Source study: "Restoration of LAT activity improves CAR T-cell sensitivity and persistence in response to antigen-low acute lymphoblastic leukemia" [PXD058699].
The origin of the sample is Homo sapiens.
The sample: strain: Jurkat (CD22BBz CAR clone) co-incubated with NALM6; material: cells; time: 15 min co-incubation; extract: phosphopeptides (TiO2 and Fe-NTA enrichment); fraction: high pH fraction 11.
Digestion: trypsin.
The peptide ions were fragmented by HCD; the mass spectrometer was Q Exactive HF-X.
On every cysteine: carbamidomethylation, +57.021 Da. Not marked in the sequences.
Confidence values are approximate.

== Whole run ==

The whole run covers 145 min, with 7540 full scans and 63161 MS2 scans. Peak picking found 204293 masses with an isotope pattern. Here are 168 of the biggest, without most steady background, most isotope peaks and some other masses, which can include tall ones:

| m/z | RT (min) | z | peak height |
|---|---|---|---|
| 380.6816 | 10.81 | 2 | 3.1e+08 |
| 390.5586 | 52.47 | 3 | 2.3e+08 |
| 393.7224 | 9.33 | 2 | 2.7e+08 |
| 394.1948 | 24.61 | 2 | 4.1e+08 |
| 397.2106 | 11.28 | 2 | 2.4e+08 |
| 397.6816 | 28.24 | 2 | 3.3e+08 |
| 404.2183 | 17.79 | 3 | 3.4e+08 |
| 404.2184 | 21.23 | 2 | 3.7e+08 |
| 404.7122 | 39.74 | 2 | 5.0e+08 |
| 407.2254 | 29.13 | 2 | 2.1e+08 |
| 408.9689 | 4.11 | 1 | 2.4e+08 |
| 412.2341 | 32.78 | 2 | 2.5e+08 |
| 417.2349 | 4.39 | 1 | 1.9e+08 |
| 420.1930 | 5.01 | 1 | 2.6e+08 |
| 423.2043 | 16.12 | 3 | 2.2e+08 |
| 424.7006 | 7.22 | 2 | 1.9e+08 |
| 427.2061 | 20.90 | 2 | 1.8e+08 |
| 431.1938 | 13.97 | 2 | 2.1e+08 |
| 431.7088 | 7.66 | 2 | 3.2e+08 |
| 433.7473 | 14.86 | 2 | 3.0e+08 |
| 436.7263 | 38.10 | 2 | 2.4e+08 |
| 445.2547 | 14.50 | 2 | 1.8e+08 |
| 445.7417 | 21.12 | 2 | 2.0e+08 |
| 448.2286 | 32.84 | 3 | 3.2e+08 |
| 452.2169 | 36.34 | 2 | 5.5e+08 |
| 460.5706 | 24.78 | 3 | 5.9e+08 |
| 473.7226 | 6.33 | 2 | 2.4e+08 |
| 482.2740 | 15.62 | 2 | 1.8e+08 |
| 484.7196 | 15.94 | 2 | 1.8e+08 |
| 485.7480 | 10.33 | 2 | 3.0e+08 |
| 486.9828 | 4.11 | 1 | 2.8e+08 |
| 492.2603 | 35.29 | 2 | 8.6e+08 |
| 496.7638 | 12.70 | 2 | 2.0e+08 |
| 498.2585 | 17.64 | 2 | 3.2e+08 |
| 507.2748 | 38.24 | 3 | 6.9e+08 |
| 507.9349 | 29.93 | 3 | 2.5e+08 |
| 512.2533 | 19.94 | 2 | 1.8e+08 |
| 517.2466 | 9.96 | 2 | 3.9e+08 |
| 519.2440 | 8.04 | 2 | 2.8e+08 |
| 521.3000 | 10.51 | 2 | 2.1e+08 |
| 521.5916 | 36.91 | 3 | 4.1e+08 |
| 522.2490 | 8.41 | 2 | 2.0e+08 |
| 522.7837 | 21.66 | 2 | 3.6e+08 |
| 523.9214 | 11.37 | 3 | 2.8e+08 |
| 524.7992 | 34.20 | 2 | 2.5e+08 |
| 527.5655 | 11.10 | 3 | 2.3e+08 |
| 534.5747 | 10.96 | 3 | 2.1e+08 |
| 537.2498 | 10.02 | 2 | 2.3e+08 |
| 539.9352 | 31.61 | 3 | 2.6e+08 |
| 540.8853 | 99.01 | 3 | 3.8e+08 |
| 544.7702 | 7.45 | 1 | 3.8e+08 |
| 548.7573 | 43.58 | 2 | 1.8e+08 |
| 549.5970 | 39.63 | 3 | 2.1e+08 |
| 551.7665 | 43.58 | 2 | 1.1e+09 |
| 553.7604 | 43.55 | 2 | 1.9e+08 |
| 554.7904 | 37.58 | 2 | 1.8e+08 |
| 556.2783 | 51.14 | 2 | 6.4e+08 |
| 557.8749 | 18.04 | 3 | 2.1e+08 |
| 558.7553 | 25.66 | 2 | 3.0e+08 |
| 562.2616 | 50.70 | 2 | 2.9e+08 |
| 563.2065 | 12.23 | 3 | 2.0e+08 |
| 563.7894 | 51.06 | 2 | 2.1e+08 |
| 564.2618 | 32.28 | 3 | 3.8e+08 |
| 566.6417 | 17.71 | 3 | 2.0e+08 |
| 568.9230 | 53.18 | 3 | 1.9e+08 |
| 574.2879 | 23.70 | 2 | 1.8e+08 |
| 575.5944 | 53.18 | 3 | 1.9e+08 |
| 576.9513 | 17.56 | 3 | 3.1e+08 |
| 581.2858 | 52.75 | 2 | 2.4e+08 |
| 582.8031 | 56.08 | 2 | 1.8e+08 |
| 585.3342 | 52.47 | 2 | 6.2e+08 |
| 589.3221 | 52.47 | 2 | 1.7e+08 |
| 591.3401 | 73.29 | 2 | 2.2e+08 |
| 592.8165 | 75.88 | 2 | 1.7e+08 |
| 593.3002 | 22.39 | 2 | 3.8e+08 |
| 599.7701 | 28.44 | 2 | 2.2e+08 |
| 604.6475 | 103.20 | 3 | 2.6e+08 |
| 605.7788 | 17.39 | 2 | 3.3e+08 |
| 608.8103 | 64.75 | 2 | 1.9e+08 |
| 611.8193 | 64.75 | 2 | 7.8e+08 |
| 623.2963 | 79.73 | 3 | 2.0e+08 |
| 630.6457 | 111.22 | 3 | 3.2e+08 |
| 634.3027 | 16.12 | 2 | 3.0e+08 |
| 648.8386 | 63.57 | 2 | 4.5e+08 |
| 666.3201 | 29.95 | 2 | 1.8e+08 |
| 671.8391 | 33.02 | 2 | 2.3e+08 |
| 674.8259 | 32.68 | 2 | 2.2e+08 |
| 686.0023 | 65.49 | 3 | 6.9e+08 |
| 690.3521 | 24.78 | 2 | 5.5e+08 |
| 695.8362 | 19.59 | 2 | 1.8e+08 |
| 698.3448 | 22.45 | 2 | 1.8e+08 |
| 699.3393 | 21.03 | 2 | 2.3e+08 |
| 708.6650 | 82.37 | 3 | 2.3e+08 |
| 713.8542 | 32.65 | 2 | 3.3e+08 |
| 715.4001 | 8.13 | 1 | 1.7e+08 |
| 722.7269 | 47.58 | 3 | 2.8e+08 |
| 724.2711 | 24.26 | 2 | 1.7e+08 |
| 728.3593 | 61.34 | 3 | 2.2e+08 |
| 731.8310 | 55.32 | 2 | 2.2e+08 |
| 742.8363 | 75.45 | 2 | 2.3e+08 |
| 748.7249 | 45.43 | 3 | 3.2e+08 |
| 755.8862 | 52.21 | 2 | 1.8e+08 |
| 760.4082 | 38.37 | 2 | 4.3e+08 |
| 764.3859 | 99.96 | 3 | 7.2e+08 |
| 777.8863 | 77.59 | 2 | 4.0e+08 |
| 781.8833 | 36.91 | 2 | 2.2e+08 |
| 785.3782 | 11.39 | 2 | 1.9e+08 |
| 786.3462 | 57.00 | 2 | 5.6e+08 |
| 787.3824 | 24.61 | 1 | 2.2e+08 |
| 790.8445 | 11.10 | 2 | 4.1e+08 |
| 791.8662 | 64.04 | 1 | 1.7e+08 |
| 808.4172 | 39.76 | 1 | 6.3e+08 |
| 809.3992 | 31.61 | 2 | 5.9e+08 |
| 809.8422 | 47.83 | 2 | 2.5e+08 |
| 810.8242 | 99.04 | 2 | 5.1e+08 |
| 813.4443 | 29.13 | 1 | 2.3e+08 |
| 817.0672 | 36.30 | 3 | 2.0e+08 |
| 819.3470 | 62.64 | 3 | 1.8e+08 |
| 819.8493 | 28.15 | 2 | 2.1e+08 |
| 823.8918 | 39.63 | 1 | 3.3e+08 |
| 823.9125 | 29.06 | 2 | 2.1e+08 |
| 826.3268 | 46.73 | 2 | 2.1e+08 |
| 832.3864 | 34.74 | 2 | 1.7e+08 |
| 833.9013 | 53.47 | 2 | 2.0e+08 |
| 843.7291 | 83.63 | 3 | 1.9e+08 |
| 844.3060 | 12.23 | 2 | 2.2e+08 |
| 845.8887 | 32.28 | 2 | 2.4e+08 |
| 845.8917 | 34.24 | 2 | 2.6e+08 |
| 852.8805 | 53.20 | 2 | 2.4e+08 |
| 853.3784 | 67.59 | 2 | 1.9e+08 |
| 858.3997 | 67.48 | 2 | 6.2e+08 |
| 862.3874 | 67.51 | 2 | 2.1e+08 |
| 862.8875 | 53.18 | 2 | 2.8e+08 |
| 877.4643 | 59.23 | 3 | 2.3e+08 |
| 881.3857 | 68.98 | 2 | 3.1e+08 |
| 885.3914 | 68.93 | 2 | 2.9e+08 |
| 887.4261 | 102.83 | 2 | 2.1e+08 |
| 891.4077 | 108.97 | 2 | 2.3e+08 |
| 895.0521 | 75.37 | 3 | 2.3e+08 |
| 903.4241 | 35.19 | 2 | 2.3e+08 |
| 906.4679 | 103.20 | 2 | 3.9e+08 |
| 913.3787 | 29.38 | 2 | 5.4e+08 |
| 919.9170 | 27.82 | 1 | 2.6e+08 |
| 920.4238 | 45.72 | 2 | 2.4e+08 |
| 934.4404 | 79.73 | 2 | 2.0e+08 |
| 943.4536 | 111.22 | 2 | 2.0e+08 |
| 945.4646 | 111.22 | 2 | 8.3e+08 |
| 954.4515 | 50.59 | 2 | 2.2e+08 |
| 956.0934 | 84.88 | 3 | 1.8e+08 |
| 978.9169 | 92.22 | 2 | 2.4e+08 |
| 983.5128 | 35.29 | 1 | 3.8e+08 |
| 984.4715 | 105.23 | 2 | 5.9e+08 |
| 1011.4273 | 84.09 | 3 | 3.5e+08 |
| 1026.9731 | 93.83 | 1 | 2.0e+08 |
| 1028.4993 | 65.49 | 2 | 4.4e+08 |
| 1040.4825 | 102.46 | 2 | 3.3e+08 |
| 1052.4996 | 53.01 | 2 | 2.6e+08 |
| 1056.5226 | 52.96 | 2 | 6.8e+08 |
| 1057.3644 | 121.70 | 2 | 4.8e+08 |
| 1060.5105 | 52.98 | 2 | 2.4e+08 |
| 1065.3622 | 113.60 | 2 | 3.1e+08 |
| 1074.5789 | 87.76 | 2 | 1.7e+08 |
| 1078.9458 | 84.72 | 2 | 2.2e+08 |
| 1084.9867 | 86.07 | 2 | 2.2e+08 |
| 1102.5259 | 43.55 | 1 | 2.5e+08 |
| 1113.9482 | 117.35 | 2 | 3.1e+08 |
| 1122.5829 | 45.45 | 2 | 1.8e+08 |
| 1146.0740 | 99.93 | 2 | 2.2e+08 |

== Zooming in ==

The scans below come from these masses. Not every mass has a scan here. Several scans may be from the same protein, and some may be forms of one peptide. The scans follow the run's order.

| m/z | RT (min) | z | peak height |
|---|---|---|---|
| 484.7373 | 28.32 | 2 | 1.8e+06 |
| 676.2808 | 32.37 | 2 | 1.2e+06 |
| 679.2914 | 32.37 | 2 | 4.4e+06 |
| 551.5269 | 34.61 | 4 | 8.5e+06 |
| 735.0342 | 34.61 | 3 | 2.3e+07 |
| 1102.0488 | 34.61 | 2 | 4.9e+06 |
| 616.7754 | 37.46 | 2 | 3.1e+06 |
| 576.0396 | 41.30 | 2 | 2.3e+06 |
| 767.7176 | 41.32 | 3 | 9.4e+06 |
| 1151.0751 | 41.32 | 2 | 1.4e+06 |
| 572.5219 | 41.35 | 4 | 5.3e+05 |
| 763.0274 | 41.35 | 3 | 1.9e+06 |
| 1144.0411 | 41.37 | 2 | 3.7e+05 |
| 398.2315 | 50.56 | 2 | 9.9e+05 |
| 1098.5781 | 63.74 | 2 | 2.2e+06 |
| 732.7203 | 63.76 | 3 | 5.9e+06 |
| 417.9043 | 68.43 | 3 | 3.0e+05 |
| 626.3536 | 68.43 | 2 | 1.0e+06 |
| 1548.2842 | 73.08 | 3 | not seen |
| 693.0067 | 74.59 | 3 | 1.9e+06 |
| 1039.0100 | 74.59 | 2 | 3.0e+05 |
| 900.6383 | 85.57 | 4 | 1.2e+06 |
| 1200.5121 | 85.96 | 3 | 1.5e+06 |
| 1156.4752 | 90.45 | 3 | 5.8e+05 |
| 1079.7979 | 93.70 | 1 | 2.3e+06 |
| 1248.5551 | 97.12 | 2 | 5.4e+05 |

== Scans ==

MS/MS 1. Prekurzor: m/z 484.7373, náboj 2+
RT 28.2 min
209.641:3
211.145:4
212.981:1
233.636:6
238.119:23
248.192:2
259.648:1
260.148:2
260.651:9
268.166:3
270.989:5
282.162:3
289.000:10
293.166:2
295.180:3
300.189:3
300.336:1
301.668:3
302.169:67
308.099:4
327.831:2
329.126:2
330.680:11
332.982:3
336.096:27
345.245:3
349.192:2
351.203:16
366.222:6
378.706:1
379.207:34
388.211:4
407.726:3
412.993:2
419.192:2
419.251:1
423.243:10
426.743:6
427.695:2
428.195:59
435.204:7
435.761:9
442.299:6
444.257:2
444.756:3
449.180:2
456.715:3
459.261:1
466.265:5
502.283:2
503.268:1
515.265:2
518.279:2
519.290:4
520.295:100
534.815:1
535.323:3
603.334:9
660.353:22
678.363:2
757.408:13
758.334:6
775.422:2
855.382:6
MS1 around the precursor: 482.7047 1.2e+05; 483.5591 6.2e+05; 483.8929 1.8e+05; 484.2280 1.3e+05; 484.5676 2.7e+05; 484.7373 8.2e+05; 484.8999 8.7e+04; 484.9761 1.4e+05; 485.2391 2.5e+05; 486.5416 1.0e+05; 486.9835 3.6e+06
Putative IDs:
#1 IPGT[Phospho]PGAGGR[Label:13C(6)]: 99%
Source protein: Transcription initiation factor TFIID subunit 12 (TAF12, Q16514)
Annotated peaks:
- 211.145: b2
- 260.651: y6^2+
- 268.166: b3
- 295.180: y3
- 302.169: y7-H3PO4^2+
- 330.680: y8-H3PO4^2+
- 336.096: internal PGT[Phospho]
- 349.192: y4-NH3
- 351.203: b4-H3PO4
- 366.222: y4
- 379.207: y9-H3PO4^2+
- 419.192: y9-H2O^2+
- 423.243: y5
- 428.195: y9^2+
- 449.180: b4
- 503.268: y6-NH3
- 520.295: y6
- 603.334: y7-H3PO4
- 660.353: y8-H3PO4
- 757.408: y9-H3PO4
- 758.334: y8
- 855.382: y9

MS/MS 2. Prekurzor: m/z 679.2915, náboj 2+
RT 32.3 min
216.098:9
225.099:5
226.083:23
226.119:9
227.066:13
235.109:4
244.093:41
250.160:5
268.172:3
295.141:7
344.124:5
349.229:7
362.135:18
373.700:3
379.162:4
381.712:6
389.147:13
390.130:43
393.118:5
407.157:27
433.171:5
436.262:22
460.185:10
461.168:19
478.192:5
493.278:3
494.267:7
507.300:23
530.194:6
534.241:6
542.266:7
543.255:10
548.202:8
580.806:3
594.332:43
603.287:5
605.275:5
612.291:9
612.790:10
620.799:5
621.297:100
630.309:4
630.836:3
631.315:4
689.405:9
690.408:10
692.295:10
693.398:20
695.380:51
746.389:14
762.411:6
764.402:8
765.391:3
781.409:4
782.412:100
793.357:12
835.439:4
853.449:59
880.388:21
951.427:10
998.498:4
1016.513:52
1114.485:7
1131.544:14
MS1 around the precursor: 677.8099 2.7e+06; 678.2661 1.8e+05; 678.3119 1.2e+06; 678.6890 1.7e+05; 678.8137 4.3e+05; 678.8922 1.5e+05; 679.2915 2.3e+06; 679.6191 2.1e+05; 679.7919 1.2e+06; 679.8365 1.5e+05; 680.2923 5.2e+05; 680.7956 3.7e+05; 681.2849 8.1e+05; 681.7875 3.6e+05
Putative IDs:
#1 QDYASTSASVS[Phospho]R[Label:13C(6)]: 85%
#2 QDYASTSAS[Phospho]VSR[Label:13C(6)]: 10%
Positional isomers that this scan does not fully resolve.
Source protein: SLAIN motif-containing protein 1 (SLAIN1, Q8ND83)
Annotated peaks, taking the likeliest candidate:
- 216.098: a2
- 226.083: b2-H2O
- 227.066: b2-NH3
- 235.109: internal YA
- 244.093: b2
- 250.160: y2-H3PO4
- 349.229: y3-H3PO4
- 379.162: a3
- 389.147: b3-H2O
- 390.130: b3-NH3
- 407.157: b3
- 436.262: y4-H3PO4
- 460.185: b4-H2O
- 461.168: b4-NH3
- 478.192: b4
- 507.300: y5-H3PO4
- 534.241: y4
- 548.202: b5-NH3
- 594.332: y6-H3PO4
- 605.275: y5
- 630.309: prec-H3PO4^2+
- 695.380: y7-H3PO4
- 782.412: y8-H3PO4
- 793.357: y7
- 853.449: y9-H3PO4
- 880.388: y8
- 951.427: y9
- 1016.513: y10-H3PO4
- 1114.485: y10
- 1131.544: y11-H3PO4

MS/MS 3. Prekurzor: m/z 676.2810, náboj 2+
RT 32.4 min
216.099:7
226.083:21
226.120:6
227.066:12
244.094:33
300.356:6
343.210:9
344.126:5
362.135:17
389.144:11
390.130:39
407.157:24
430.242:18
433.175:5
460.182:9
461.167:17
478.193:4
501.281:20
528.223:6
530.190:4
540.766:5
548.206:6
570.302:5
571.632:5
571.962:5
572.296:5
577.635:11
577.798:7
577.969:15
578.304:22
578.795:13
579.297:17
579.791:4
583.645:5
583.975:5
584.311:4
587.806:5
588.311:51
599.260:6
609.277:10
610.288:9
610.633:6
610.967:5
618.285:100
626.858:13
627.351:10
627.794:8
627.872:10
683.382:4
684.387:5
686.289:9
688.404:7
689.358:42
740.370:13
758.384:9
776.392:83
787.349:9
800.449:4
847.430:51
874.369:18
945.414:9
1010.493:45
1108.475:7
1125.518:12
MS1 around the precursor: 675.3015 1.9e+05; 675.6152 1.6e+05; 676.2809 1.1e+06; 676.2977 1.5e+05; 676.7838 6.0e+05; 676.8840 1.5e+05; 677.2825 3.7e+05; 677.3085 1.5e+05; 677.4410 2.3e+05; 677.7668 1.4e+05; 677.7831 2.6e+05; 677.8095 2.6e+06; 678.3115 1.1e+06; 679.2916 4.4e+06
Compared with scan 2, the neutral mass is about 6.02 Da lighter. Shared peaks include that scan's b2, b3 and b4. Moved by the same mass: that scan's y4 to 528.223, y5 to 599.260, y7 to 787.349, y8 to 874.369, y9 to 945.414.
Putative IDs:
#1 QDYASTSASVS[Phospho]R: 85%
#2 QDYASTSAS[Phospho]VSR: 15%
Positional isomers that this scan does not fully resolve.
Source protein: SLAIN motif-containing protein 1 (SLAIN1, Q8ND83)
Annotated peaks, taking the likeliest candidate:
- 216.099: a2
- 226.083: b2-H2O
- 227.066: b2-NH3
- 244.094: b2
- 343.210: y3-H3PO4
- 389.144: b3-H2O
- 390.130: b3-NH3
- 407.157: b3
- 430.242: y4-H3PO4
- 460.182: b4-H2O
- 461.167: b4-NH3
- 478.193: b4
- 501.281: y5-H3PO4
- 528.223: y4
- 548.206: b5-NH3
- 588.311: y6-H3PO4
- 599.260: y5
- 686.289: y6
- 689.358: y7-H3PO4
- 776.392: y8-H3PO4
- 787.349: y7
- 847.430: y9-H3PO4
- 874.369: y8
- 945.414: y9
- 1010.493: y10-H3PO4
- 1108.475: y10
- 1125.518: y11-H3PO4

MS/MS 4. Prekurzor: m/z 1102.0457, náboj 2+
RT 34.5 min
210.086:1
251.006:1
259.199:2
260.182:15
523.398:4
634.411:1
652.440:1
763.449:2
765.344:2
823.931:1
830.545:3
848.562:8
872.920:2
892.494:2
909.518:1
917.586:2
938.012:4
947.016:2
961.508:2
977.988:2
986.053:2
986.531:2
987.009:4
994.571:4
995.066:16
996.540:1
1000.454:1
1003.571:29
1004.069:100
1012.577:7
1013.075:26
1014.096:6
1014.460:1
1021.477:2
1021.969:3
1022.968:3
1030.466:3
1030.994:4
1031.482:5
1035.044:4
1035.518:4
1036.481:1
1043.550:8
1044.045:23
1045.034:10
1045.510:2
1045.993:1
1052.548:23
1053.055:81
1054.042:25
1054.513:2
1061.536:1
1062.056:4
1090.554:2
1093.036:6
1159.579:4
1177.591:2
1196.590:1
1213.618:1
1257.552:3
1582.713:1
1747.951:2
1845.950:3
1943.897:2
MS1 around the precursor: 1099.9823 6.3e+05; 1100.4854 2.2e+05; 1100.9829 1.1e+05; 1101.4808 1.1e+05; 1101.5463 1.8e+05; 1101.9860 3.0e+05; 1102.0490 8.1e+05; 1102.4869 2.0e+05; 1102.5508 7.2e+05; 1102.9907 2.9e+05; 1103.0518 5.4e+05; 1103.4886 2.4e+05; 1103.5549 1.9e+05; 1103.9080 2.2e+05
Putative IDs:
#1 R[Label:13C(6)]PNK[Label:2H(4)]QEES[Phospho]ES[Phospho]PVER[Label:13C(6)]PLK[Label:2H(4)]: 99%
Source protein: SRSF protein kinase 1 (SRPK1, Q96SB4)
Annotated peaks:
- 260.182: b2
- 523.398: y4
- 634.411: b5
- 652.440: y5
- 763.449: b6
- 830.545: y7-H2O
- 848.562: y7
- 872.920: b14-H3PO4^2+
- 892.494: b7
- 917.586: y8-H3PO4
- 961.508: b8-H3PO4
- 977.988: b16-H3PO4^2+
- 1053.055: prec-H3PO4^2+
- 1090.554: b9-H3PO4
- 1093.036: prec-H2O^2+
- 1213.618: y10-H3PO4
- 1257.552: b10-H3PO4
- 1582.713: b13-H3PO4
- 1845.950: y15-H3PO4
- 1943.897: y15

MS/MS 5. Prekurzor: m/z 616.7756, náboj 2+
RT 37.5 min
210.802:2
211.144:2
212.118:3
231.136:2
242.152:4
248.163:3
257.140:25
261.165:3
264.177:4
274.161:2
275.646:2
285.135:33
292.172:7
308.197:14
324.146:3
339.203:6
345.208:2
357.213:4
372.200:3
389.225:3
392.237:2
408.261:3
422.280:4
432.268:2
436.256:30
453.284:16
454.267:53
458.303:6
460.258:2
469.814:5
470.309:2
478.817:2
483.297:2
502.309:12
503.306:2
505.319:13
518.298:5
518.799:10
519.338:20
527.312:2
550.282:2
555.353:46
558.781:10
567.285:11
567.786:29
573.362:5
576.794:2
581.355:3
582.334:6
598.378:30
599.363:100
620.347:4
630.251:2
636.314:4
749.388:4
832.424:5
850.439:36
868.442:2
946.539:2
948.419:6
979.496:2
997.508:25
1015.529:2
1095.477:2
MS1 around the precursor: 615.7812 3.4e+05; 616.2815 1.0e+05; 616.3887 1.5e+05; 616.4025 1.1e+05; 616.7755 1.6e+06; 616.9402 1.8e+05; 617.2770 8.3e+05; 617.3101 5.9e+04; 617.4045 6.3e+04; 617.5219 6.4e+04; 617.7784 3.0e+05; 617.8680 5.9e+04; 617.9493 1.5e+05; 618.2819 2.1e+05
Putative IDs:
#1 HFTEDIQT[Phospho]R[Label:13C(6)]: 99%
Source protein: SRSF protein kinase 1 (SRPK1, Q96SB4) (or a close relative)
Annotated peaks:
- 257.140: a2
- 264.177: y2-H3PO4
- 285.135: b2
- 392.237: y3-H3PO4
- 505.319: y4-H3PO4
- 567.786: prec-H3PO4^2+
- 620.347: y5-H3PO4
- 630.251: b5
- 749.388: y6-H3PO4
- 850.439: y7-H3PO4
- 948.419: y7
- 997.508: y8-H3PO4
- 1095.477: y8

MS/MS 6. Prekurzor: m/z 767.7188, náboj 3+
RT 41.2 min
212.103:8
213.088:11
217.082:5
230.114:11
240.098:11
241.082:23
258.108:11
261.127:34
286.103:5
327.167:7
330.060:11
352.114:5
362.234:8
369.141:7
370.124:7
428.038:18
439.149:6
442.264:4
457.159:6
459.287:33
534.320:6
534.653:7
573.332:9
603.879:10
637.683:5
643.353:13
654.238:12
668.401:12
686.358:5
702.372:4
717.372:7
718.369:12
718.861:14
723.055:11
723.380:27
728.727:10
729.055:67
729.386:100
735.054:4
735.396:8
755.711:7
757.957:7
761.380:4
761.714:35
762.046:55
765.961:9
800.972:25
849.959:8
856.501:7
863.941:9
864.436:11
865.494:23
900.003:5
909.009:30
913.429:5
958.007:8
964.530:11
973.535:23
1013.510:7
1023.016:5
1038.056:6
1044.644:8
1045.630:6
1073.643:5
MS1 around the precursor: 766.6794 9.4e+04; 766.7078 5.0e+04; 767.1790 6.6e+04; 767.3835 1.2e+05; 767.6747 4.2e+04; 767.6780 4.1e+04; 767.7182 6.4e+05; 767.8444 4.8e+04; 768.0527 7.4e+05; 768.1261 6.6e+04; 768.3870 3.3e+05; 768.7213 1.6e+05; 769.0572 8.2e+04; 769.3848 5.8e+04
Putative IDs:
#1 QEESES[Phospho]PVER[Label:13C(6)]PLK[Label:2H(4)]ENPPNK[Label:2H(4)]: 99%
Source protein: SRSF protein kinase 1 (SRPK1, Q96SB4)
Annotated peaks:
- 212.103: internal NP
- 217.082: internal ES
- 230.114: a2
- 240.098: b2-H2O
- 241.082: b2-NH3
- 258.108: b2
- 362.234: y3
- 369.141: b3-H2O
- 370.124: b3-NH3
- 442.264: y4-NH3
- 457.159: b4-NH3
- 459.287: y4
- 573.332: y5
- 603.879: y10^2+
- 668.401: y11^2+
- 702.372: y6
- 735.054: prec-H3PO4^3+
- 757.957: y13-NH3^2+
- 761.714: prec-H2O^3+
- 762.046: prec-NH3^3+
- 800.972: y14-H3PO4^2+
- 849.959: y14^2+
- 865.494: y15-H3PO4^2+
- 909.009: y16-H3PO4^2+
- 913.429: b15-NH3^2+
- 958.007: y16^2+
- 973.535: y17-H3PO4^2+
- 1013.510: y17-H2O^2+
- 1038.056: y18-H3PO4^2+
- 1044.644: y9

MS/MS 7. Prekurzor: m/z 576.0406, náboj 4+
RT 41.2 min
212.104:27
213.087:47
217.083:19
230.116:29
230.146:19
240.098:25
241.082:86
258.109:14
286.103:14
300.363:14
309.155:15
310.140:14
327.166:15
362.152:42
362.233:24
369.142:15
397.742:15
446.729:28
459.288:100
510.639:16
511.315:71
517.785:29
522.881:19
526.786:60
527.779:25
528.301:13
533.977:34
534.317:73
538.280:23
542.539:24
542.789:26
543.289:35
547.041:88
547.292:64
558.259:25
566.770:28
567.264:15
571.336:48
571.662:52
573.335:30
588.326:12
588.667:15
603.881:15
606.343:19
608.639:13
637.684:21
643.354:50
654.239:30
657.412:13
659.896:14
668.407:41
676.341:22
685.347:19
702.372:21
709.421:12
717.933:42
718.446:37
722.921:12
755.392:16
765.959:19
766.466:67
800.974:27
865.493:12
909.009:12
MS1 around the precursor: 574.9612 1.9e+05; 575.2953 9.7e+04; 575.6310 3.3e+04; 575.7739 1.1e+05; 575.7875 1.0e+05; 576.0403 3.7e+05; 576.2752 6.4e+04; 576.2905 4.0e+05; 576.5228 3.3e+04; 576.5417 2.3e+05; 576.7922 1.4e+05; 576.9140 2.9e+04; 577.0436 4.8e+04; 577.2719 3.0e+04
The same neutral mass as scan 6, in a different charge state and at about the same time. The peaks in common include scan 6's b2, y3, y4, y5, y6, y10^2+ and y11^2+.
Putative IDs:
#1 QEESES[Phospho]PVER[Label:13C(6)]PLK[Label:2H(4)]ENPPNK[Label:2H(4)]: 98%
Source protein: SRSF protein kinase 1 (SRPK1, Q96SB4)
Annotated peaks:
- 230.116: a2
- 230.146: y4^2+
- 240.098: b2-H2O
- 241.082: b2-NH3
- 258.109: b2
- 309.155: internal NPP
- 362.233: y3
- 369.142: b3-H2O
- 459.288: y4
- 511.315: y13^3+
- 573.335: y5
- 603.881: y10^2+
- 659.896: y11-NH3^2+
- 668.407: y11^2+
- 685.347: y6-NH3
- 702.372: y6
- 709.421: y12-NH3^2+
- 717.933: y12^2+
- 766.466: y13^2+
- 800.974: y14-H3PO4^2+
- 865.493: y15-H3PO4^2+
- 909.009: y16-H3PO4^2+

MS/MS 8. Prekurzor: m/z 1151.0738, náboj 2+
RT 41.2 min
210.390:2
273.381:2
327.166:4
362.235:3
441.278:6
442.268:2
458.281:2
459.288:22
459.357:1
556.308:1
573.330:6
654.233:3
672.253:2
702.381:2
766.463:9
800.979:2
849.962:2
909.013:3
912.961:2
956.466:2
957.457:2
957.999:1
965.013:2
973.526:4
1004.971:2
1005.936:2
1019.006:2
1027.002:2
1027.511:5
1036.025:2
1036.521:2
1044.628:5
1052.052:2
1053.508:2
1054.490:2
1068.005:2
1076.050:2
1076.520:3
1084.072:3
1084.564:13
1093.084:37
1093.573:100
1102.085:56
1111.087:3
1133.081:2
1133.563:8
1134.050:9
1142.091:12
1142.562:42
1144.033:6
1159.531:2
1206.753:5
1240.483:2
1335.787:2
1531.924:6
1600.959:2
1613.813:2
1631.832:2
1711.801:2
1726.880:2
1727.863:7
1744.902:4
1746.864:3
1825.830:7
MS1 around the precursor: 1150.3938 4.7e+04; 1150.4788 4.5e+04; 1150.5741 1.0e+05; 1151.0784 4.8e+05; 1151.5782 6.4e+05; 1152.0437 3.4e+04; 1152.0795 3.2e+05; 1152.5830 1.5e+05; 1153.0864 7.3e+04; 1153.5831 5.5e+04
Same neutral mass as scan 7, at another charge and at about the same time. Recurring here: that scan's y3, y4, y5, y6 and y13^2+.
Putative IDs:
#1 QEESES[Phospho]PVER[Label:13C(6)]PLK[Label:2H(4)]ENPPNK[Label:2H(4)]: 99%
Source protein: SRSF protein kinase 1 (SRPK1, Q96SB4)
Annotated peaks:
- 362.235: y3
- 441.278: y4-H2O
- 459.288: y4
- 556.308: y5-NH3
- 573.330: y5
- 672.253: b6-H3PO4
- 702.381: y6
- 766.463: y13^2+
- 800.979: y14-H3PO4^2+
- 849.962: y14^2+
- 909.013: y16-H3PO4^2+
- 957.999: y16^2+
- 973.526: y17-H3PO4^2+
- 1044.628: y9
- 1102.085: prec-H3PO4^2+
- 1142.562: prec-NH3^2+
- 1159.531: b10-H3PO4
- 1206.753: y10
- 1240.483: b10-NH3
- 1335.787: y11
- 1531.924: y13
- 1711.801: b14-NH3
- 1825.830: b15-NH3

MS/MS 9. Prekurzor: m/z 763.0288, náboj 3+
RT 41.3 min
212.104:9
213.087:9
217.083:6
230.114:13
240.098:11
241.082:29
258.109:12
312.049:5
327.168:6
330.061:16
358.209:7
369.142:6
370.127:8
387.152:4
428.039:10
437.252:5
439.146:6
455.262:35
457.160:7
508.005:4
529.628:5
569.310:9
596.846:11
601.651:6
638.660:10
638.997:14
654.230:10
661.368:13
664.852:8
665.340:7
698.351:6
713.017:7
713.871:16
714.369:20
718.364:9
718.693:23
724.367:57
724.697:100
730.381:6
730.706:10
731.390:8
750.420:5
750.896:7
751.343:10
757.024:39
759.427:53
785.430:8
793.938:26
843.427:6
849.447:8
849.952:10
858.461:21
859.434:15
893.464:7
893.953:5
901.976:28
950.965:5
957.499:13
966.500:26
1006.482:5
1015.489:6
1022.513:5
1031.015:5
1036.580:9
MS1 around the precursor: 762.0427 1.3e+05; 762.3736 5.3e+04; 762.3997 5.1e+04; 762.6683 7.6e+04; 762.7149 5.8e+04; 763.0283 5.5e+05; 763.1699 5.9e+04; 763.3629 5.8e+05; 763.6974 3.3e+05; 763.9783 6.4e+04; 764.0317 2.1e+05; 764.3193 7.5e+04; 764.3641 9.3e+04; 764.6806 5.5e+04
Against scan 7, this peptide measures about 14.07 Da lighter. Recurring here: that scan's b2. Moved by the same mass, divided by the ion's charge: that scan's y10^2+ to 596.846, y11^2+ to 661.368, y13^2+ to 759.427.
Putative IDs:
#1 QEESES[Phospho]PVERPLKENPPNK: 99%
Source protein: SRSF protein kinase 1 (SRPK1, Q96SB4)
Annotated peaks:
- 212.104: internal NP
- 217.083: internal ES
- 230.114: a2
- 240.098: b2-H2O
- 241.082: b2-NH3
- 258.109: b2
- 358.209: y3
- 369.142: b3-H2O
- 370.127: b3-NH3
- 387.152: b3
- 437.252: y4-H2O
- 455.262: y4
- 457.160: b4-NH3
- 569.310: y5
- 596.846: y10^2+
- 661.368: y11^2+
- 698.351: y6
- 750.420: y13-H2O^2+
- 757.024: prec-H2O^3+
- 759.427: y13^2+
- 793.938: y14-H3PO4^2+
- 858.461: y15-H3PO4^2+
- 901.976: y16-H3PO4^2+
- 950.965: y16^2+
- 966.500: y17-H3PO4^2+
- 1006.482: y17-H2O^2+
- 1015.489: y17^2+
- 1031.015: y18-H3PO4^2+
- 1036.580: y9

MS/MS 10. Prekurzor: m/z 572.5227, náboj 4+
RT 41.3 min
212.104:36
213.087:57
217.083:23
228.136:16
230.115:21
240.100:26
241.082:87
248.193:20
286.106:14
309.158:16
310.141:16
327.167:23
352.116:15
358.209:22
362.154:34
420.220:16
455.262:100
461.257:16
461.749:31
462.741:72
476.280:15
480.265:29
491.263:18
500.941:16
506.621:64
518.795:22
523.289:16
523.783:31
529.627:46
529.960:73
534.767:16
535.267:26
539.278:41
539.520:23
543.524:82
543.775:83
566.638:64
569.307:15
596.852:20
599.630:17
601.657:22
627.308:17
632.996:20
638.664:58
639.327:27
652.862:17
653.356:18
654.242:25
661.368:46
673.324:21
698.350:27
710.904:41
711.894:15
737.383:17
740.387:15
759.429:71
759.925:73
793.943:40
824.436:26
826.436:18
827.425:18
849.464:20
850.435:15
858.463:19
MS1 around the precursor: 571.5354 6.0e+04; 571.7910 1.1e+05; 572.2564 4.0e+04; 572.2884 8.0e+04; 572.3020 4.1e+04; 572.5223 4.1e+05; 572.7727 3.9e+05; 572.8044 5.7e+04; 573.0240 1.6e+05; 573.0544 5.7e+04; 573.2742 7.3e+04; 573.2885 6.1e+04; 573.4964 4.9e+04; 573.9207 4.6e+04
The same neutral mass as scan 9, at another charge and at about the same time. Recurring here: that scan's y3, y4, y5, y6, y10^2+, y11^2+ and y13^2+.
Putative IDs:
#1 QEESES[Phospho]PVERPLKENPPNK: 95%
Source protein: SRSF protein kinase 1 (SRPK1, Q96SB4)
Annotated peaks:
- 228.136: y4^2+
- 230.115: a2
- 240.100: b2-H2O
- 241.082: b2-NH3
- 309.158: internal NPP
- 358.209: y3
- 455.262: y4
- 506.621: y13^3+
- 518.795: y9^2+
- 569.307: y5
- 596.852: y10^2+
- 652.862: y11-NH3^2+
- 661.368: y11^2+
- 698.350: y6
- 710.904: y12^2+
- 759.429: y13^2+
- 759.925: y13^2+ 13C
- 793.943: y14-H3PO4^2+
- 858.463: y15-H3PO4^2+

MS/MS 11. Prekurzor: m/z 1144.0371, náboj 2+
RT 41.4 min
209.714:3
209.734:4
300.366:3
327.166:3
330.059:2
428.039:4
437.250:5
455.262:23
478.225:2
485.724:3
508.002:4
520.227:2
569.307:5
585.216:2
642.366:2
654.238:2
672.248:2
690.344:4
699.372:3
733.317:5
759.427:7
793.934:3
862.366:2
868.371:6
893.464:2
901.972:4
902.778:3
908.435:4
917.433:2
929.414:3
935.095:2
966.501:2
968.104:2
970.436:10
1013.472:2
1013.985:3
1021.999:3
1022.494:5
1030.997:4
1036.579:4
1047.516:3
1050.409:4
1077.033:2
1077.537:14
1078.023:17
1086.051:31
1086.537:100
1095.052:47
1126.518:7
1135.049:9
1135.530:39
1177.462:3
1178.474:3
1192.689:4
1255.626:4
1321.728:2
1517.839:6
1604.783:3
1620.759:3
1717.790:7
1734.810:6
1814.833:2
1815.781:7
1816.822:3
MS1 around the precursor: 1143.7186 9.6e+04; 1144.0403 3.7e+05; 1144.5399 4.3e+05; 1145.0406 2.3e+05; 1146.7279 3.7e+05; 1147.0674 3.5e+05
Same neutral mass as scan 10, at another charge and at about the same time. The peaks in common include scan 10's y4, y5 and y13^2+.
Putative IDs:
#1 QEESES[Phospho]PVERPLKENPPNK: 98%
Source protein: SRSF protein kinase 1 (SRPK1, Q96SB4)
Annotated peaks:
- 437.250: y4-H2O
- 455.262: y4
- 569.307: y5
- 585.216: b5-H2O
- 672.248: b6-H3PO4
- 759.427: y13^2+
- 793.934: y14-H3PO4^2+
- 868.371: b8-H3PO4
- 901.972: y16-H3PO4^2+
- 966.501: y17-H3PO4^2+
- 1021.999: b18-H3PO4^2+
- 1022.494: b18-H3PO4^2+ 13C
- 1036.579: y9
- 1095.052: prec-H3PO4^2+
- 1135.049: prec-H2O^2+
- 1135.530: prec-NH3^2+
- 1192.689: y10
- 1321.728: y11
- 1517.839: y13
- 1734.810: b15-H3PO4
- 1815.781: b15-NH3

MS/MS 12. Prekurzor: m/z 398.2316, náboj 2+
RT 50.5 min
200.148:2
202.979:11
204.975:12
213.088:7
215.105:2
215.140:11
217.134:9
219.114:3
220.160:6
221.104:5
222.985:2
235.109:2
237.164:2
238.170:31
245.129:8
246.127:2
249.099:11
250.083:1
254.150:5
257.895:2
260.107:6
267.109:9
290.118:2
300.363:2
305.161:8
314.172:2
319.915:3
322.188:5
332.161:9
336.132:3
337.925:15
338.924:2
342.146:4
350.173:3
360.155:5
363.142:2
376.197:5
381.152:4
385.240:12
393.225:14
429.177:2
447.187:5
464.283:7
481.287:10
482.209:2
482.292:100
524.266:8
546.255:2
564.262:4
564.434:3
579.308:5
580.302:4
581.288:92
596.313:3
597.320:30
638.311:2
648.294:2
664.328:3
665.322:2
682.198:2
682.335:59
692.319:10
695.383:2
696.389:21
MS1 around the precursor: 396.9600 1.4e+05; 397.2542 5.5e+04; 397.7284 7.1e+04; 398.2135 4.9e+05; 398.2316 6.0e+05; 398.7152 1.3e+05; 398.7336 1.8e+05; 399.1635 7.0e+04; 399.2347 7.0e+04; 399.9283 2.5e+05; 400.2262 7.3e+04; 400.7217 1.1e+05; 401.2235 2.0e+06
Putative IDs:
#1 VVDPFSK[Label:2H(4)]: 99%
Source protein: Small ribosomal subunit protein eS1 (RPS3A, P61247)
Annotated peaks:
- 220.160: y2-H2O
- 238.170: y2
- 314.172: b3
- 332.161: internal PFS
- 360.155: internal DPF
- 385.240: y3
- 447.187: internal DPFS
- 464.283: y4-H2O
- 482.292: y4
- 579.308: y5-H2O
- 597.320: y5
- 696.389: y6

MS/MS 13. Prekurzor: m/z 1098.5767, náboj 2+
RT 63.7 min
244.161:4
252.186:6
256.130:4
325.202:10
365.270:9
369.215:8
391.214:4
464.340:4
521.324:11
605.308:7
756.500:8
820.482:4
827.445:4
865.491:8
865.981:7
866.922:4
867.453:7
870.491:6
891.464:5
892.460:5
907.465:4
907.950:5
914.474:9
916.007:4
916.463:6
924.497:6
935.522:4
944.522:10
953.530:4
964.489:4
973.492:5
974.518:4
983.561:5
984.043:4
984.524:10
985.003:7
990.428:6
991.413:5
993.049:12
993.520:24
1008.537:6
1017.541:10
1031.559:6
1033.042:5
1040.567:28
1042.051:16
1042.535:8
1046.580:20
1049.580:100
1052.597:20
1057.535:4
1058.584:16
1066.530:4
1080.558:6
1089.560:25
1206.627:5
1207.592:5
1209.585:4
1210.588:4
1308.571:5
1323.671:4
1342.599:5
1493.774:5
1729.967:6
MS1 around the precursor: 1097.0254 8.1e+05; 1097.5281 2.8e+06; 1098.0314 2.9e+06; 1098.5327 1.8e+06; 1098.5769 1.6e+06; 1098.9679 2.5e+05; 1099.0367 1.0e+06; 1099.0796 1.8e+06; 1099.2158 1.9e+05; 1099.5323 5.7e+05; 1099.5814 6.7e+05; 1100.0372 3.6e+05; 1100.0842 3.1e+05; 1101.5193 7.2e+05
Putative IDs:
#1 IPGTPGAGGR[Label:13C(6)]LS[Phospho]PENNQVLTK[Label:2H(4)]: 99%
Source protein: Transcription initiation factor TFIID subunit 12 (TAF12, Q16514)
Annotated peaks:
- 252.186: y2
- 256.130: internal PGT
- 365.270: y3
- 369.215: b4
- 464.340: y4
- 820.482: y7
- 865.491: y17-H3PO4^2+
- 867.453: b18-H3PO4^2+
- 870.491: b10
- 914.474: y17^2+
- 916.007: y18-H3PO4^2+
- 944.522: y19-H3PO4^2+
- 974.518: b20-H3PO4^2+
- 985.003: y19-NH3^2+
- 993.049: y20-H3PO4^2+
- 1046.580: y9
- 1049.580: prec-H3PO4^2+
- 1052.597: b12-H3PO4
- 1729.967: y17-H3PO4

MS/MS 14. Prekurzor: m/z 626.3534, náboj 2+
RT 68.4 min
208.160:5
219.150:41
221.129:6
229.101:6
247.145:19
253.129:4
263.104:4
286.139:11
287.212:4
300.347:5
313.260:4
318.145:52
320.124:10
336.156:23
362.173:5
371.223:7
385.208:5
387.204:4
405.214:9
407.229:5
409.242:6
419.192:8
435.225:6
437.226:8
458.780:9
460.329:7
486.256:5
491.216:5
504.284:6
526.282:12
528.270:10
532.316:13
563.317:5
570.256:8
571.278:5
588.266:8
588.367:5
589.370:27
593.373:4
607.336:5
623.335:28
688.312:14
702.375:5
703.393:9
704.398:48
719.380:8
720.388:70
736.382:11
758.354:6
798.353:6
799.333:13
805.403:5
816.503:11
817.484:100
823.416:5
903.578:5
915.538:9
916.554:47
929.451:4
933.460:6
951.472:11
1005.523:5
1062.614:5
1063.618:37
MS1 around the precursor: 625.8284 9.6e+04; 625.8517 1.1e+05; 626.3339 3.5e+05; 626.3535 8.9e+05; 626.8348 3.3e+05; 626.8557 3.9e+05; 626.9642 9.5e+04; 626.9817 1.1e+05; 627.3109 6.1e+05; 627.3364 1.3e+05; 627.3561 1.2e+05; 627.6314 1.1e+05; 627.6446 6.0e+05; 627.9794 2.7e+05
Putative IDs:
#1 STFVLDEFK[Label:2H(4)]R[Label:13C(6)]: 99%
Source protein: Elongation factor 1-gamma (EEF1G, P26641)
Annotated peaks:
- 219.150: internal FV-CO
- 247.145: internal FV
- 313.260: y2
- 318.145: b3-H2O
- 336.156: b3
- 407.229: a4
- 409.242: y6^2+
- 435.225: b4
- 458.780: y7^2+
- 460.329: y3
- 532.316: y8^2+
- 589.370: y4
- 704.398: y5
- 817.484: y6
- 916.554: y7
- 1063.618: y8

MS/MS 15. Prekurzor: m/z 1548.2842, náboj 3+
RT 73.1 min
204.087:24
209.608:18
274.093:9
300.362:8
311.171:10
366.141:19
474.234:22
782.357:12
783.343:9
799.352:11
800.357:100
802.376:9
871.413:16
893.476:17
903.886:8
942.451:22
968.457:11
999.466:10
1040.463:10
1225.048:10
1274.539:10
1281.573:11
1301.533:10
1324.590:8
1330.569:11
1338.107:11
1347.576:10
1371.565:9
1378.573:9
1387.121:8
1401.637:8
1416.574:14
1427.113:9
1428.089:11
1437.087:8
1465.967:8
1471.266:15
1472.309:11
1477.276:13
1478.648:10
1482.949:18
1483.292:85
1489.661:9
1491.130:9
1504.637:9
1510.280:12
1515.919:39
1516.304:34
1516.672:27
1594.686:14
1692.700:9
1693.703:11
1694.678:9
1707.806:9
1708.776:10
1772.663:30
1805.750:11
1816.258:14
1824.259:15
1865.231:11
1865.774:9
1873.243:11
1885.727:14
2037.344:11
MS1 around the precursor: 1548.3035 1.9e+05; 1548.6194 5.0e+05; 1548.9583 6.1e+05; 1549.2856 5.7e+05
Putative IDs:
#1 S[Phospho]ETQHR[Label:13C(6)]GSAPHSESDLPEQEEEILGS[Phospho]DDDEQEDPNDYCK[Label:2H(4)]: 45%
#2 SETQHR[Label:13C(6)]GS[Phospho]APHSESDLPEQEEEILGS[Phospho]DDDEQEDPNDYCK[Label:2H(4)]: 25%
#3 SET[Phospho]QHR[Label:13C(6)]GSAPHSESDLPEQEEEILGS[Phospho]DDDEQEDPNDYCK[Label:2H(4)]: 10%
Positional isomers that this scan does not fully resolve.
Source protein: SRSF protein kinase 1 (SRPK1, Q96SB4)
Annotated peaks, taking the likeliest candidate:
- 311.171: y2
- 474.234: y3
- 782.357: y6-H2O
- 783.343: y6-NH3
- 800.357: y6
- 871.413: b8-H3PO4
- 942.451: b9-H3PO4
- 1225.048: b22-H3PO4^2+
- 1274.539: b11
- 1281.573: b23-H3PO4^2+
- 1301.533: y10
- 1330.569: b23^2+
- 1338.107: b24-H3PO4^2+
- 1378.573: b24-NH3^2+
- 1387.121: b24^2+
- 1416.574: y11
- 1427.113: y24-H3PO4^2+
- 1594.686: b15-H3PO4
- 1692.700: b15
- 1693.703: b15 13C
- 1707.806: b16-H3PO4
- 1772.663: y15-H3PO4
- 1805.750: b16
- 1873.243: b33-H3PO4^2+
- 1885.727: y16-H3PO4

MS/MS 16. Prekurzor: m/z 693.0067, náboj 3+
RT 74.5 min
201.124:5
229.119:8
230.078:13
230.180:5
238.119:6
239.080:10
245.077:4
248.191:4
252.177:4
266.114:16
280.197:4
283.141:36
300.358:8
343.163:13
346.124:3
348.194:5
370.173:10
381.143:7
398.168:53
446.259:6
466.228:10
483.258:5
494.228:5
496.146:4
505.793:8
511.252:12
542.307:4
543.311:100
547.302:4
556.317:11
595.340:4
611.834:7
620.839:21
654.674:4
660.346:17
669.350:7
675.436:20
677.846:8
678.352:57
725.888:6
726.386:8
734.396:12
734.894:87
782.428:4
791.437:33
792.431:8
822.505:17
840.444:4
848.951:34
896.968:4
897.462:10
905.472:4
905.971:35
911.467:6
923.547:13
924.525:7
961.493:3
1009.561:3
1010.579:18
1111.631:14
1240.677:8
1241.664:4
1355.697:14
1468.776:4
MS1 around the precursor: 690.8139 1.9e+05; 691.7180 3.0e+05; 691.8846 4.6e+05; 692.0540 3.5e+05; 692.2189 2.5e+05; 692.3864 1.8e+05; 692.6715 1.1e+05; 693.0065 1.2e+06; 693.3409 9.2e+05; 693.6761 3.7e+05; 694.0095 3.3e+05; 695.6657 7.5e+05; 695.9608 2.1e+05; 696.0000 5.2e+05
Putative IDs:
#1 S[Phospho]VNDLLDETSTFK[Label:2H(4)]PGHAR[Label:13C(6)]: 99%
Source protein: Pleckstrin homology domain-containing family M member 3 (PLEKHM3, Q6ZWE6)
Annotated peaks:
- 201.124: internal DL-CO
- 229.119: internal DL
- 230.078: internal ND
- 230.180: internal K[Label:2H(4)]P
- 239.080: a2
- 245.077: internal DE
- 252.177: y2
- 280.197: internal FK[Label:2H(4)]
- 283.141: b3-H3PO4
- 343.163: internal NDL
- 346.124: internal DET
- 398.168: b4-H3PO4
- 446.259: y4
- 496.146: b4
- 505.793: y9^2+
- 511.252: b5-H3PO4
- 543.311: y5
- 556.317: y10^2+
- 611.834: y11-H2O^2+
- 620.839: y11^2+
- 660.346: prec-H3PO4^3+
- 669.350: y12-H2O^2+
- 675.436: y6
- 678.352: y12^2+
- 725.888: y13-H2O^2+
- 726.386: y13-NH3^2+
- 734.894: y13^2+
- 782.428: y14-H2O^2+
- 791.437: y14^2+
- 822.505: y7
- 840.444: y15-NH3^2+
- 848.951: y15^2+
- 896.968: y16-H2O^2+
- 897.462: y16-NH3^2+
- 905.971: y16^2+
- 923.547: y8
- 1010.579: y9
- 1111.631: y10
- 1240.677: y11
- 1355.697: y12
- 1468.776: y13

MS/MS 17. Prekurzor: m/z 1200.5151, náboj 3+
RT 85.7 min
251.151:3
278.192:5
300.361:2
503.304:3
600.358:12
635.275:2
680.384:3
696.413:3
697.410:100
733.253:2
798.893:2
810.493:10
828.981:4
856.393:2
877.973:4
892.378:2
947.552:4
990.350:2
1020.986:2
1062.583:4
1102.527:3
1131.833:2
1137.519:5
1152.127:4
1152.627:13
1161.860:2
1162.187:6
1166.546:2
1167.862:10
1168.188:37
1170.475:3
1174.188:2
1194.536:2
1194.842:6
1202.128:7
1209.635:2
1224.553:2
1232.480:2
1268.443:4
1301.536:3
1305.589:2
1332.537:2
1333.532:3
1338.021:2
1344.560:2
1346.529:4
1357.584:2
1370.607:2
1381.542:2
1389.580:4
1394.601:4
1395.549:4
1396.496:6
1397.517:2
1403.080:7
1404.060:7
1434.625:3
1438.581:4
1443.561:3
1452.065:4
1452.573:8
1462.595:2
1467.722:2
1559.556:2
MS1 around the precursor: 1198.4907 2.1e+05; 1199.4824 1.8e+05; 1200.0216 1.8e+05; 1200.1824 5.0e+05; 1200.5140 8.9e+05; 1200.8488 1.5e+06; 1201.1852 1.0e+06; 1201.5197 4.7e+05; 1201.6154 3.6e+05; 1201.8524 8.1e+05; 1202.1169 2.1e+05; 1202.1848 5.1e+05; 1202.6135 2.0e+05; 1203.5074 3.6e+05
Putative IDs:
#1 K[Label:2H(4)]GTCS[Phospho]DQEYDQYSLEDEEEFDHLPPPQPR[Label:13C(6)]: 60%
#2 K[Label:2H(4)]GT[Phospho]CSDQEYDQYSLEDEEEFDHLPPPQPR[Label:13C(6)]: 40%
Positional isomers that this scan does not fully resolve.
Source protein: SLAIN motif-containing protein 1 (SLAIN1, Q8ND83)
Annotated peaks, taking the likeliest candidate:
- 251.151: internal HL
- 278.192: y2
- 503.304: y4
- 600.358: y5
- 635.275: b6-H3PO4
- 680.384: y6-NH3
- 697.410: y6
- 733.253: b6
- 798.893: y13^2+
- 810.493: y7
- 892.378: b8-H3PO4
- 947.552: y8
- 990.350: b8
- 1020.986: y17^2+
- 1062.583: y9
- 1102.527: y18^2+
- 1166.546: y19^2+
- 1167.862: prec-H3PO4^3+
- 1168.188: prec-H3PO4^3+ 13C
- 1170.475: b10-H3PO4
- 1194.842: prec-NH3^3+
- 1209.635: y10
- 1268.443: b10
- 1305.589: y21^2+
- 1346.529: b22-H3PO4^2+
- 1396.496: b11
- 1403.080: b23-H3PO4^2+
- 1443.561: b23-NH3^2+
- 1452.065: b23^2+
- 1452.573: b23^2+ 13C
- 1467.722: y12
- 1559.556: b12

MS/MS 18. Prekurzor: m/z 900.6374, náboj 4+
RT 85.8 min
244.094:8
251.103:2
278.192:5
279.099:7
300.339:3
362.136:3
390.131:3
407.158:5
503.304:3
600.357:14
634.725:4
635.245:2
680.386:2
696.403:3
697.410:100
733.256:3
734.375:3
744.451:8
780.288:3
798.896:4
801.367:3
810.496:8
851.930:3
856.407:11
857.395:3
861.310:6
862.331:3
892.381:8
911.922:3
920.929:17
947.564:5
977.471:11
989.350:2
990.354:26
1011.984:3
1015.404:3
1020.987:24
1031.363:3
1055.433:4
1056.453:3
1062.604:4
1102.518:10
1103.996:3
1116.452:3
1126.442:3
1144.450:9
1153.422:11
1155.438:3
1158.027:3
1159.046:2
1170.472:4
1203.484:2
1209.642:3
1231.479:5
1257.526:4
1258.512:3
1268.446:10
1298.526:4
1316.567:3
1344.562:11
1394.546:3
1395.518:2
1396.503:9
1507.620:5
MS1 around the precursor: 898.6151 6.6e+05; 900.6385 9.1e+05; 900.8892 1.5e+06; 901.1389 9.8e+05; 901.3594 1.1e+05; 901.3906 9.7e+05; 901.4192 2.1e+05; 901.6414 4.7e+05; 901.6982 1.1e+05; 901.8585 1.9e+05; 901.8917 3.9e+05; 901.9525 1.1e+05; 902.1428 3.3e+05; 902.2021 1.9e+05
Putative IDs:
#1 K[Label:2H(4)]GTCS[Phospho]DQEYDQYSLEDEEEFDHLPPPQPR[Label:13C(6)]: 60%
#2 K[Label:2H(4)]GT[Phospho]CSDQEYDQYSLEDEEEFDHLPPPQPR[Label:13C(6)]: 35%
Positional isomers that this scan does not fully resolve.
Source protein: SLAIN motif-containing protein 1 (SLAIN1, Q8ND83)
Annotated peaks, taking the likeliest candidate:
- 244.094: internal DQ
- 251.103: internal YS
- 278.192: y2
- 279.099: internal YD
- 407.158: internal YDQ
- 503.304: y4
- 600.357: y5
- 634.725: b10^2+
- 680.386: y6-NH3
- 697.410: y6
- 733.256: b6
- 734.375: y12^2+
- 780.288: b12^2+
- 798.896: y13^2+
- 810.496: y7
- 856.407: y14^2+
- 861.310: b7
- 892.381: b8-H3PO4
- 911.922: y15-H2O^2+
- 920.929: y15^2+
- 947.564: y8
- 977.471: y16^2+
- 990.354: b8
- 1011.984: y17-H2O^2+
- 1020.987: y17^2+
- 1055.433: b9-H3PO4
- 1102.518: y18^2+
- 1153.422: b9
- 1158.027: y19-NH3^2+
- 1170.472: b10-H3PO4
- 1209.642: y10
- 1268.446: b10
- 1298.526: b11-H3PO4
- 1395.518: b22^2+
- 1396.503: b11

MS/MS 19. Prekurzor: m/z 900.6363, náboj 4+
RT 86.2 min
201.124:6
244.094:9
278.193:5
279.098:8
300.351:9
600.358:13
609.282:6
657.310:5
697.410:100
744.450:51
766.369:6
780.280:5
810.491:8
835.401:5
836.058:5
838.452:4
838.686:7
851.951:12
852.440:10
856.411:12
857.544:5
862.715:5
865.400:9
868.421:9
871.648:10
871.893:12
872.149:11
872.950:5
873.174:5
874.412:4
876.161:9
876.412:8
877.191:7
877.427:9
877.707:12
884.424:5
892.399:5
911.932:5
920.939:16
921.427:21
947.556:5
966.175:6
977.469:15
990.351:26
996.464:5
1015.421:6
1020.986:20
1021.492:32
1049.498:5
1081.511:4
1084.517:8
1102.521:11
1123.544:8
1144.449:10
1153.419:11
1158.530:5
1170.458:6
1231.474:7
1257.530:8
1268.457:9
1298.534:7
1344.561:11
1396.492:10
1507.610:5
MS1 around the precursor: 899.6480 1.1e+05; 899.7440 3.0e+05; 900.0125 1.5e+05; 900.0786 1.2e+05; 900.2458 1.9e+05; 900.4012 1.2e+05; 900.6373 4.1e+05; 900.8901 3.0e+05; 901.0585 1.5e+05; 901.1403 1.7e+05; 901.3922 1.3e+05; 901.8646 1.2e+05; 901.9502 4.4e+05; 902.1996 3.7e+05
Putative IDs:
#1 K[Label:2H(4)]GTCS[Phospho]DQEYDQYSLEDEEEFDHLPPPQPR[Label:13C(6)]: 60%
#2 K[Label:2H(4)]GT[Phospho]CSDQEYDQYSLEDEEEFDHLPPPQPR[Label:13C(6)]: 25%
Positional isomers that this scan does not fully resolve.
Source protein: SLAIN motif-containing protein 1 (SLAIN1, Q8ND83)
Annotated peaks, taking the likeliest candidate:
- 201.124: internal SL
- 244.094: internal DQ
- 278.193: y2
- 279.098: internal YD
- 600.358: y5
- 697.410: y6
- 780.280: b12^2+
- 810.491: y7
- 856.411: y14^2+
- 911.932: y15-H2O^2+
- 920.939: y15^2+
- 947.556: y8
- 977.469: y16^2+
- 990.351: b8
- 1020.986: y17^2+
- 1021.492: y17^2+ 13C
- 1102.521: y18^2+
- 1153.419: b9
- 1170.458: b10-H3PO4
- 1268.457: b10
- 1298.534: b11-H3PO4
- 1396.492: b11

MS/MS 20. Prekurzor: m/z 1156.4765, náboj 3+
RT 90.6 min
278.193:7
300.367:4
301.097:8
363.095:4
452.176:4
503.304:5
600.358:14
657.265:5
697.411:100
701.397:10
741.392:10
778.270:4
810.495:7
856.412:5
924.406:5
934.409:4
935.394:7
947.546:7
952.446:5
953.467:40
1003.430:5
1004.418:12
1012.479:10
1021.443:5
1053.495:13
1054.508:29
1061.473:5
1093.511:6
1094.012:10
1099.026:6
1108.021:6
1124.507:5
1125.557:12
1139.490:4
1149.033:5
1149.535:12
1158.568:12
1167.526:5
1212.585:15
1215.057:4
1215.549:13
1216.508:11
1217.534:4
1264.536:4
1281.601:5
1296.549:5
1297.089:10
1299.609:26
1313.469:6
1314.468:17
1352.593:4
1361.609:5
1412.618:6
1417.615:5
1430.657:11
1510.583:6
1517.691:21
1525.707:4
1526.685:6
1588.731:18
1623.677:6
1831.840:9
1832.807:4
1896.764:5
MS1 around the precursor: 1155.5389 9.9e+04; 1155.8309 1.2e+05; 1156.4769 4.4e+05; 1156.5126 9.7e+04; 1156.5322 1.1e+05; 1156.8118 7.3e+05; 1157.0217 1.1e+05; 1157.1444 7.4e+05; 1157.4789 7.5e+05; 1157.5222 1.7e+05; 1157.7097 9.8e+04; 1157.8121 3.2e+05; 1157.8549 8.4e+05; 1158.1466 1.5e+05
Putative IDs:
#1 GTCSDQEYDQYS[Phospho]LEDEEEFDHLPPPQPR[Label:13C(6)]: 90%
Source protein: SLAIN motif-containing protein 1 (SLAIN1, Q8ND83)
Annotated peaks:
- 278.193: y2
- 301.097: b3-H2O
- 503.304: y4
- 600.358: y5
- 697.411: y6
- 778.270: b7
- 810.495: y7
- 856.412: y14^2+
- 1093.511: y18-H3PO4^2+
- 1094.012: y18-H3PO4^2+ 13C
- 1215.057: y20-H3PO4^2+

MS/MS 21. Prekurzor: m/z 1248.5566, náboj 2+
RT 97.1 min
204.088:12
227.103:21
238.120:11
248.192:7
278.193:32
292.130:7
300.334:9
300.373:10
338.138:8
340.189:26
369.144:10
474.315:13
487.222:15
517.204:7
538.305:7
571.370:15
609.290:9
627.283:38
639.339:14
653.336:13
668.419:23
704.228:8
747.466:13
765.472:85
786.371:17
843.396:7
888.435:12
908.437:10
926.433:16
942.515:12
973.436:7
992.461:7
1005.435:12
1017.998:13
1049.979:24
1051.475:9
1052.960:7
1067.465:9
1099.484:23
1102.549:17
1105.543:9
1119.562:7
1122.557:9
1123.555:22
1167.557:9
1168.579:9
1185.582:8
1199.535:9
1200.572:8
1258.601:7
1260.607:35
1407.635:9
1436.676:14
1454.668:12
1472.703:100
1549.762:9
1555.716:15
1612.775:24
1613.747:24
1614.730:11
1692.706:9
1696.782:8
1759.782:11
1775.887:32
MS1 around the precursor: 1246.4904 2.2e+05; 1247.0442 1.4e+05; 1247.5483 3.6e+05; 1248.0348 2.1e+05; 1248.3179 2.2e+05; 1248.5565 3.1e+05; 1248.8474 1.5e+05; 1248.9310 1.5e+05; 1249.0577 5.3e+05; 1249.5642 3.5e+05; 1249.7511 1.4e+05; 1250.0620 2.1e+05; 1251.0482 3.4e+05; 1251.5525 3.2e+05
Putative IDs: unknown

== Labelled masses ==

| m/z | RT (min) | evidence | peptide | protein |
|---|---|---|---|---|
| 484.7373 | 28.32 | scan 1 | IPGT[Phospho]PGAGGR[Label:13C(6)] | TAF12 |
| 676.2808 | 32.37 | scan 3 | QDYASTSASVS[Phospho]R (site uncertain) | SLAIN1 |
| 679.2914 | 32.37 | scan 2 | QDYASTSASVS[Phospho]R[Label:13C(6)] (site uncertain) | SLAIN1 |
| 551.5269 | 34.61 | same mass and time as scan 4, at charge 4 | R[Label:13C(6)]PNK[Label:2H(4)]QEES[Phospho]ES[Phospho]PVER[Label:13C(6)]PLK[Label:2H(4)] | SRPK1 |
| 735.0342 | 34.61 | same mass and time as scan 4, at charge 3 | R[Label:13C(6)]PNK[Label:2H(4)]QEES[Phospho]ES[Phospho]PVER[Label:13C(6)]PLK[Label:2H(4)] | SRPK1 |
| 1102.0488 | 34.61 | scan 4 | R[Label:13C(6)]PNK[Label:2H(4)]QEES[Phospho]ES[Phospho]PVER[Label:13C(6)]PLK[Label:2H(4)] | SRPK1 |
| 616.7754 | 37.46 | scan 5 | HFTEDIQT[Phospho]R[Label:13C(6)] | SRPK1 (or a close relative) |
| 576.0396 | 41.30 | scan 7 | QEESES[Phospho]PVER[Label:13C(6)]PLK[Label:2H(4)]ENPPNK[Label:2H(4)] | SRPK1 |
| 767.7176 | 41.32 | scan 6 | QEESES[Phospho]PVER[Label:13C(6)]PLK[Label:2H(4)]ENPPNK[Label:2H(4)] | SRPK1 |
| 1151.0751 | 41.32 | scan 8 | QEESES[Phospho]PVER[Label:13C(6)]PLK[Label:2H(4)]ENPPNK[Label:2H(4)] | SRPK1 |
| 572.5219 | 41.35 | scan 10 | QEESES[Phospho]PVERPLKENPPNK | SRPK1 |
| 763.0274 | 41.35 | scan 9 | QEESES[Phospho]PVERPLKENPPNK | SRPK1 |
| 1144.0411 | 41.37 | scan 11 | QEESES[Phospho]PVERPLKENPPNK | SRPK1 |
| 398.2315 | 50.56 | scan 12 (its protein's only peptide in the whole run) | VVDPFSK[Label:2H(4)] | RPS3A (rests on one peptide) |
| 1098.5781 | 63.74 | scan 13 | IPGTPGAGGR[Label:13C(6)]LS[Phospho]PENNQVLTK[Label:2H(4)] | TAF12 |
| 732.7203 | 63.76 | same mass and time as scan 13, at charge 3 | IPGTPGAGGR[Label:13C(6)]LS[Phospho]PENNQVLTK[Label:2H(4)] | TAF12 |
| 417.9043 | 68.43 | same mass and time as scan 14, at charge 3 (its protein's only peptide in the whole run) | STFVLDEFK[Label:2H(4)]R[Label:13C(6)] | EEF1G (rests on one peptide) |
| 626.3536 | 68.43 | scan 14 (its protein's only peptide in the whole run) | STFVLDEFK[Label:2H(4)]R[Label:13C(6)] | EEF1G (rests on one peptide) |
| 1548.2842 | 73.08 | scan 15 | S[Phospho]ETQHR[Label:13C(6)]GSAPHSESDLPEQEEEILGS[Phospho]DDDEQEDPNDYCK[Label:2H(4)] (site uncertain) | SRPK1 |
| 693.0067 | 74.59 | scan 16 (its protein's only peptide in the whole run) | S[Phospho]VNDLLDETSTFK[Label:2H(4)]PGHAR[Label:13C(6)] | PLEKHM3 (rests on one peptide) |
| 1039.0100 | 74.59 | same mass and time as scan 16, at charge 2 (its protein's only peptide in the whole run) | S[Phospho]VNDLLDETSTFK[Label:2H(4)]PGHAR[Label:13C(6)] | PLEKHM3 (rests on one peptide) |
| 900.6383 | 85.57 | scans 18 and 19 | K[Label:2H(4)]GTCS[Phospho]DQEYDQYSLEDEEEFDHLPPPQPR[Label:13C(6)] (site uncertain) | SLAIN1 |
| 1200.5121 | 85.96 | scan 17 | K[Label:2H(4)]GTCS[Phospho]DQEYDQYSLEDEEEFDHLPPPQPR[Label:13C(6)] (site uncertain) | SLAIN1 |
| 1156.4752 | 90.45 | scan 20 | GTCSDQEYDQYS[Phospho]LEDEEEFDHLPPPQPR[Label:13C(6)] | SLAIN1 |
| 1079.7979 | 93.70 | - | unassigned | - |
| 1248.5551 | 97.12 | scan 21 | unassigned | - |

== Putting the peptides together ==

- Scans 1 and 13: 2 peptides of Transcription initiation factor TFIID subunit 12 (TAF12, Q16514). These scans cover residues 40-60 of its 161 residues.
- Scans 2, 3, 17, 18, 19 and 20: 3 peptides of SLAIN motif-containing protein 1 (SLAIN1, Q8ND83). These scans cover residues 287-298 and 310-338 of its 568 residues.
- Scans 4, 5, 6, 7, 8, 9, 10, 11 and 15: 4 peptides of SRSF protein kinase 1 (SRPK1, Q96SB4). These scans cover residues 26-64, 302-324 and 507-515 of its 655 residues. 1 of the peptides could also come from a close relative.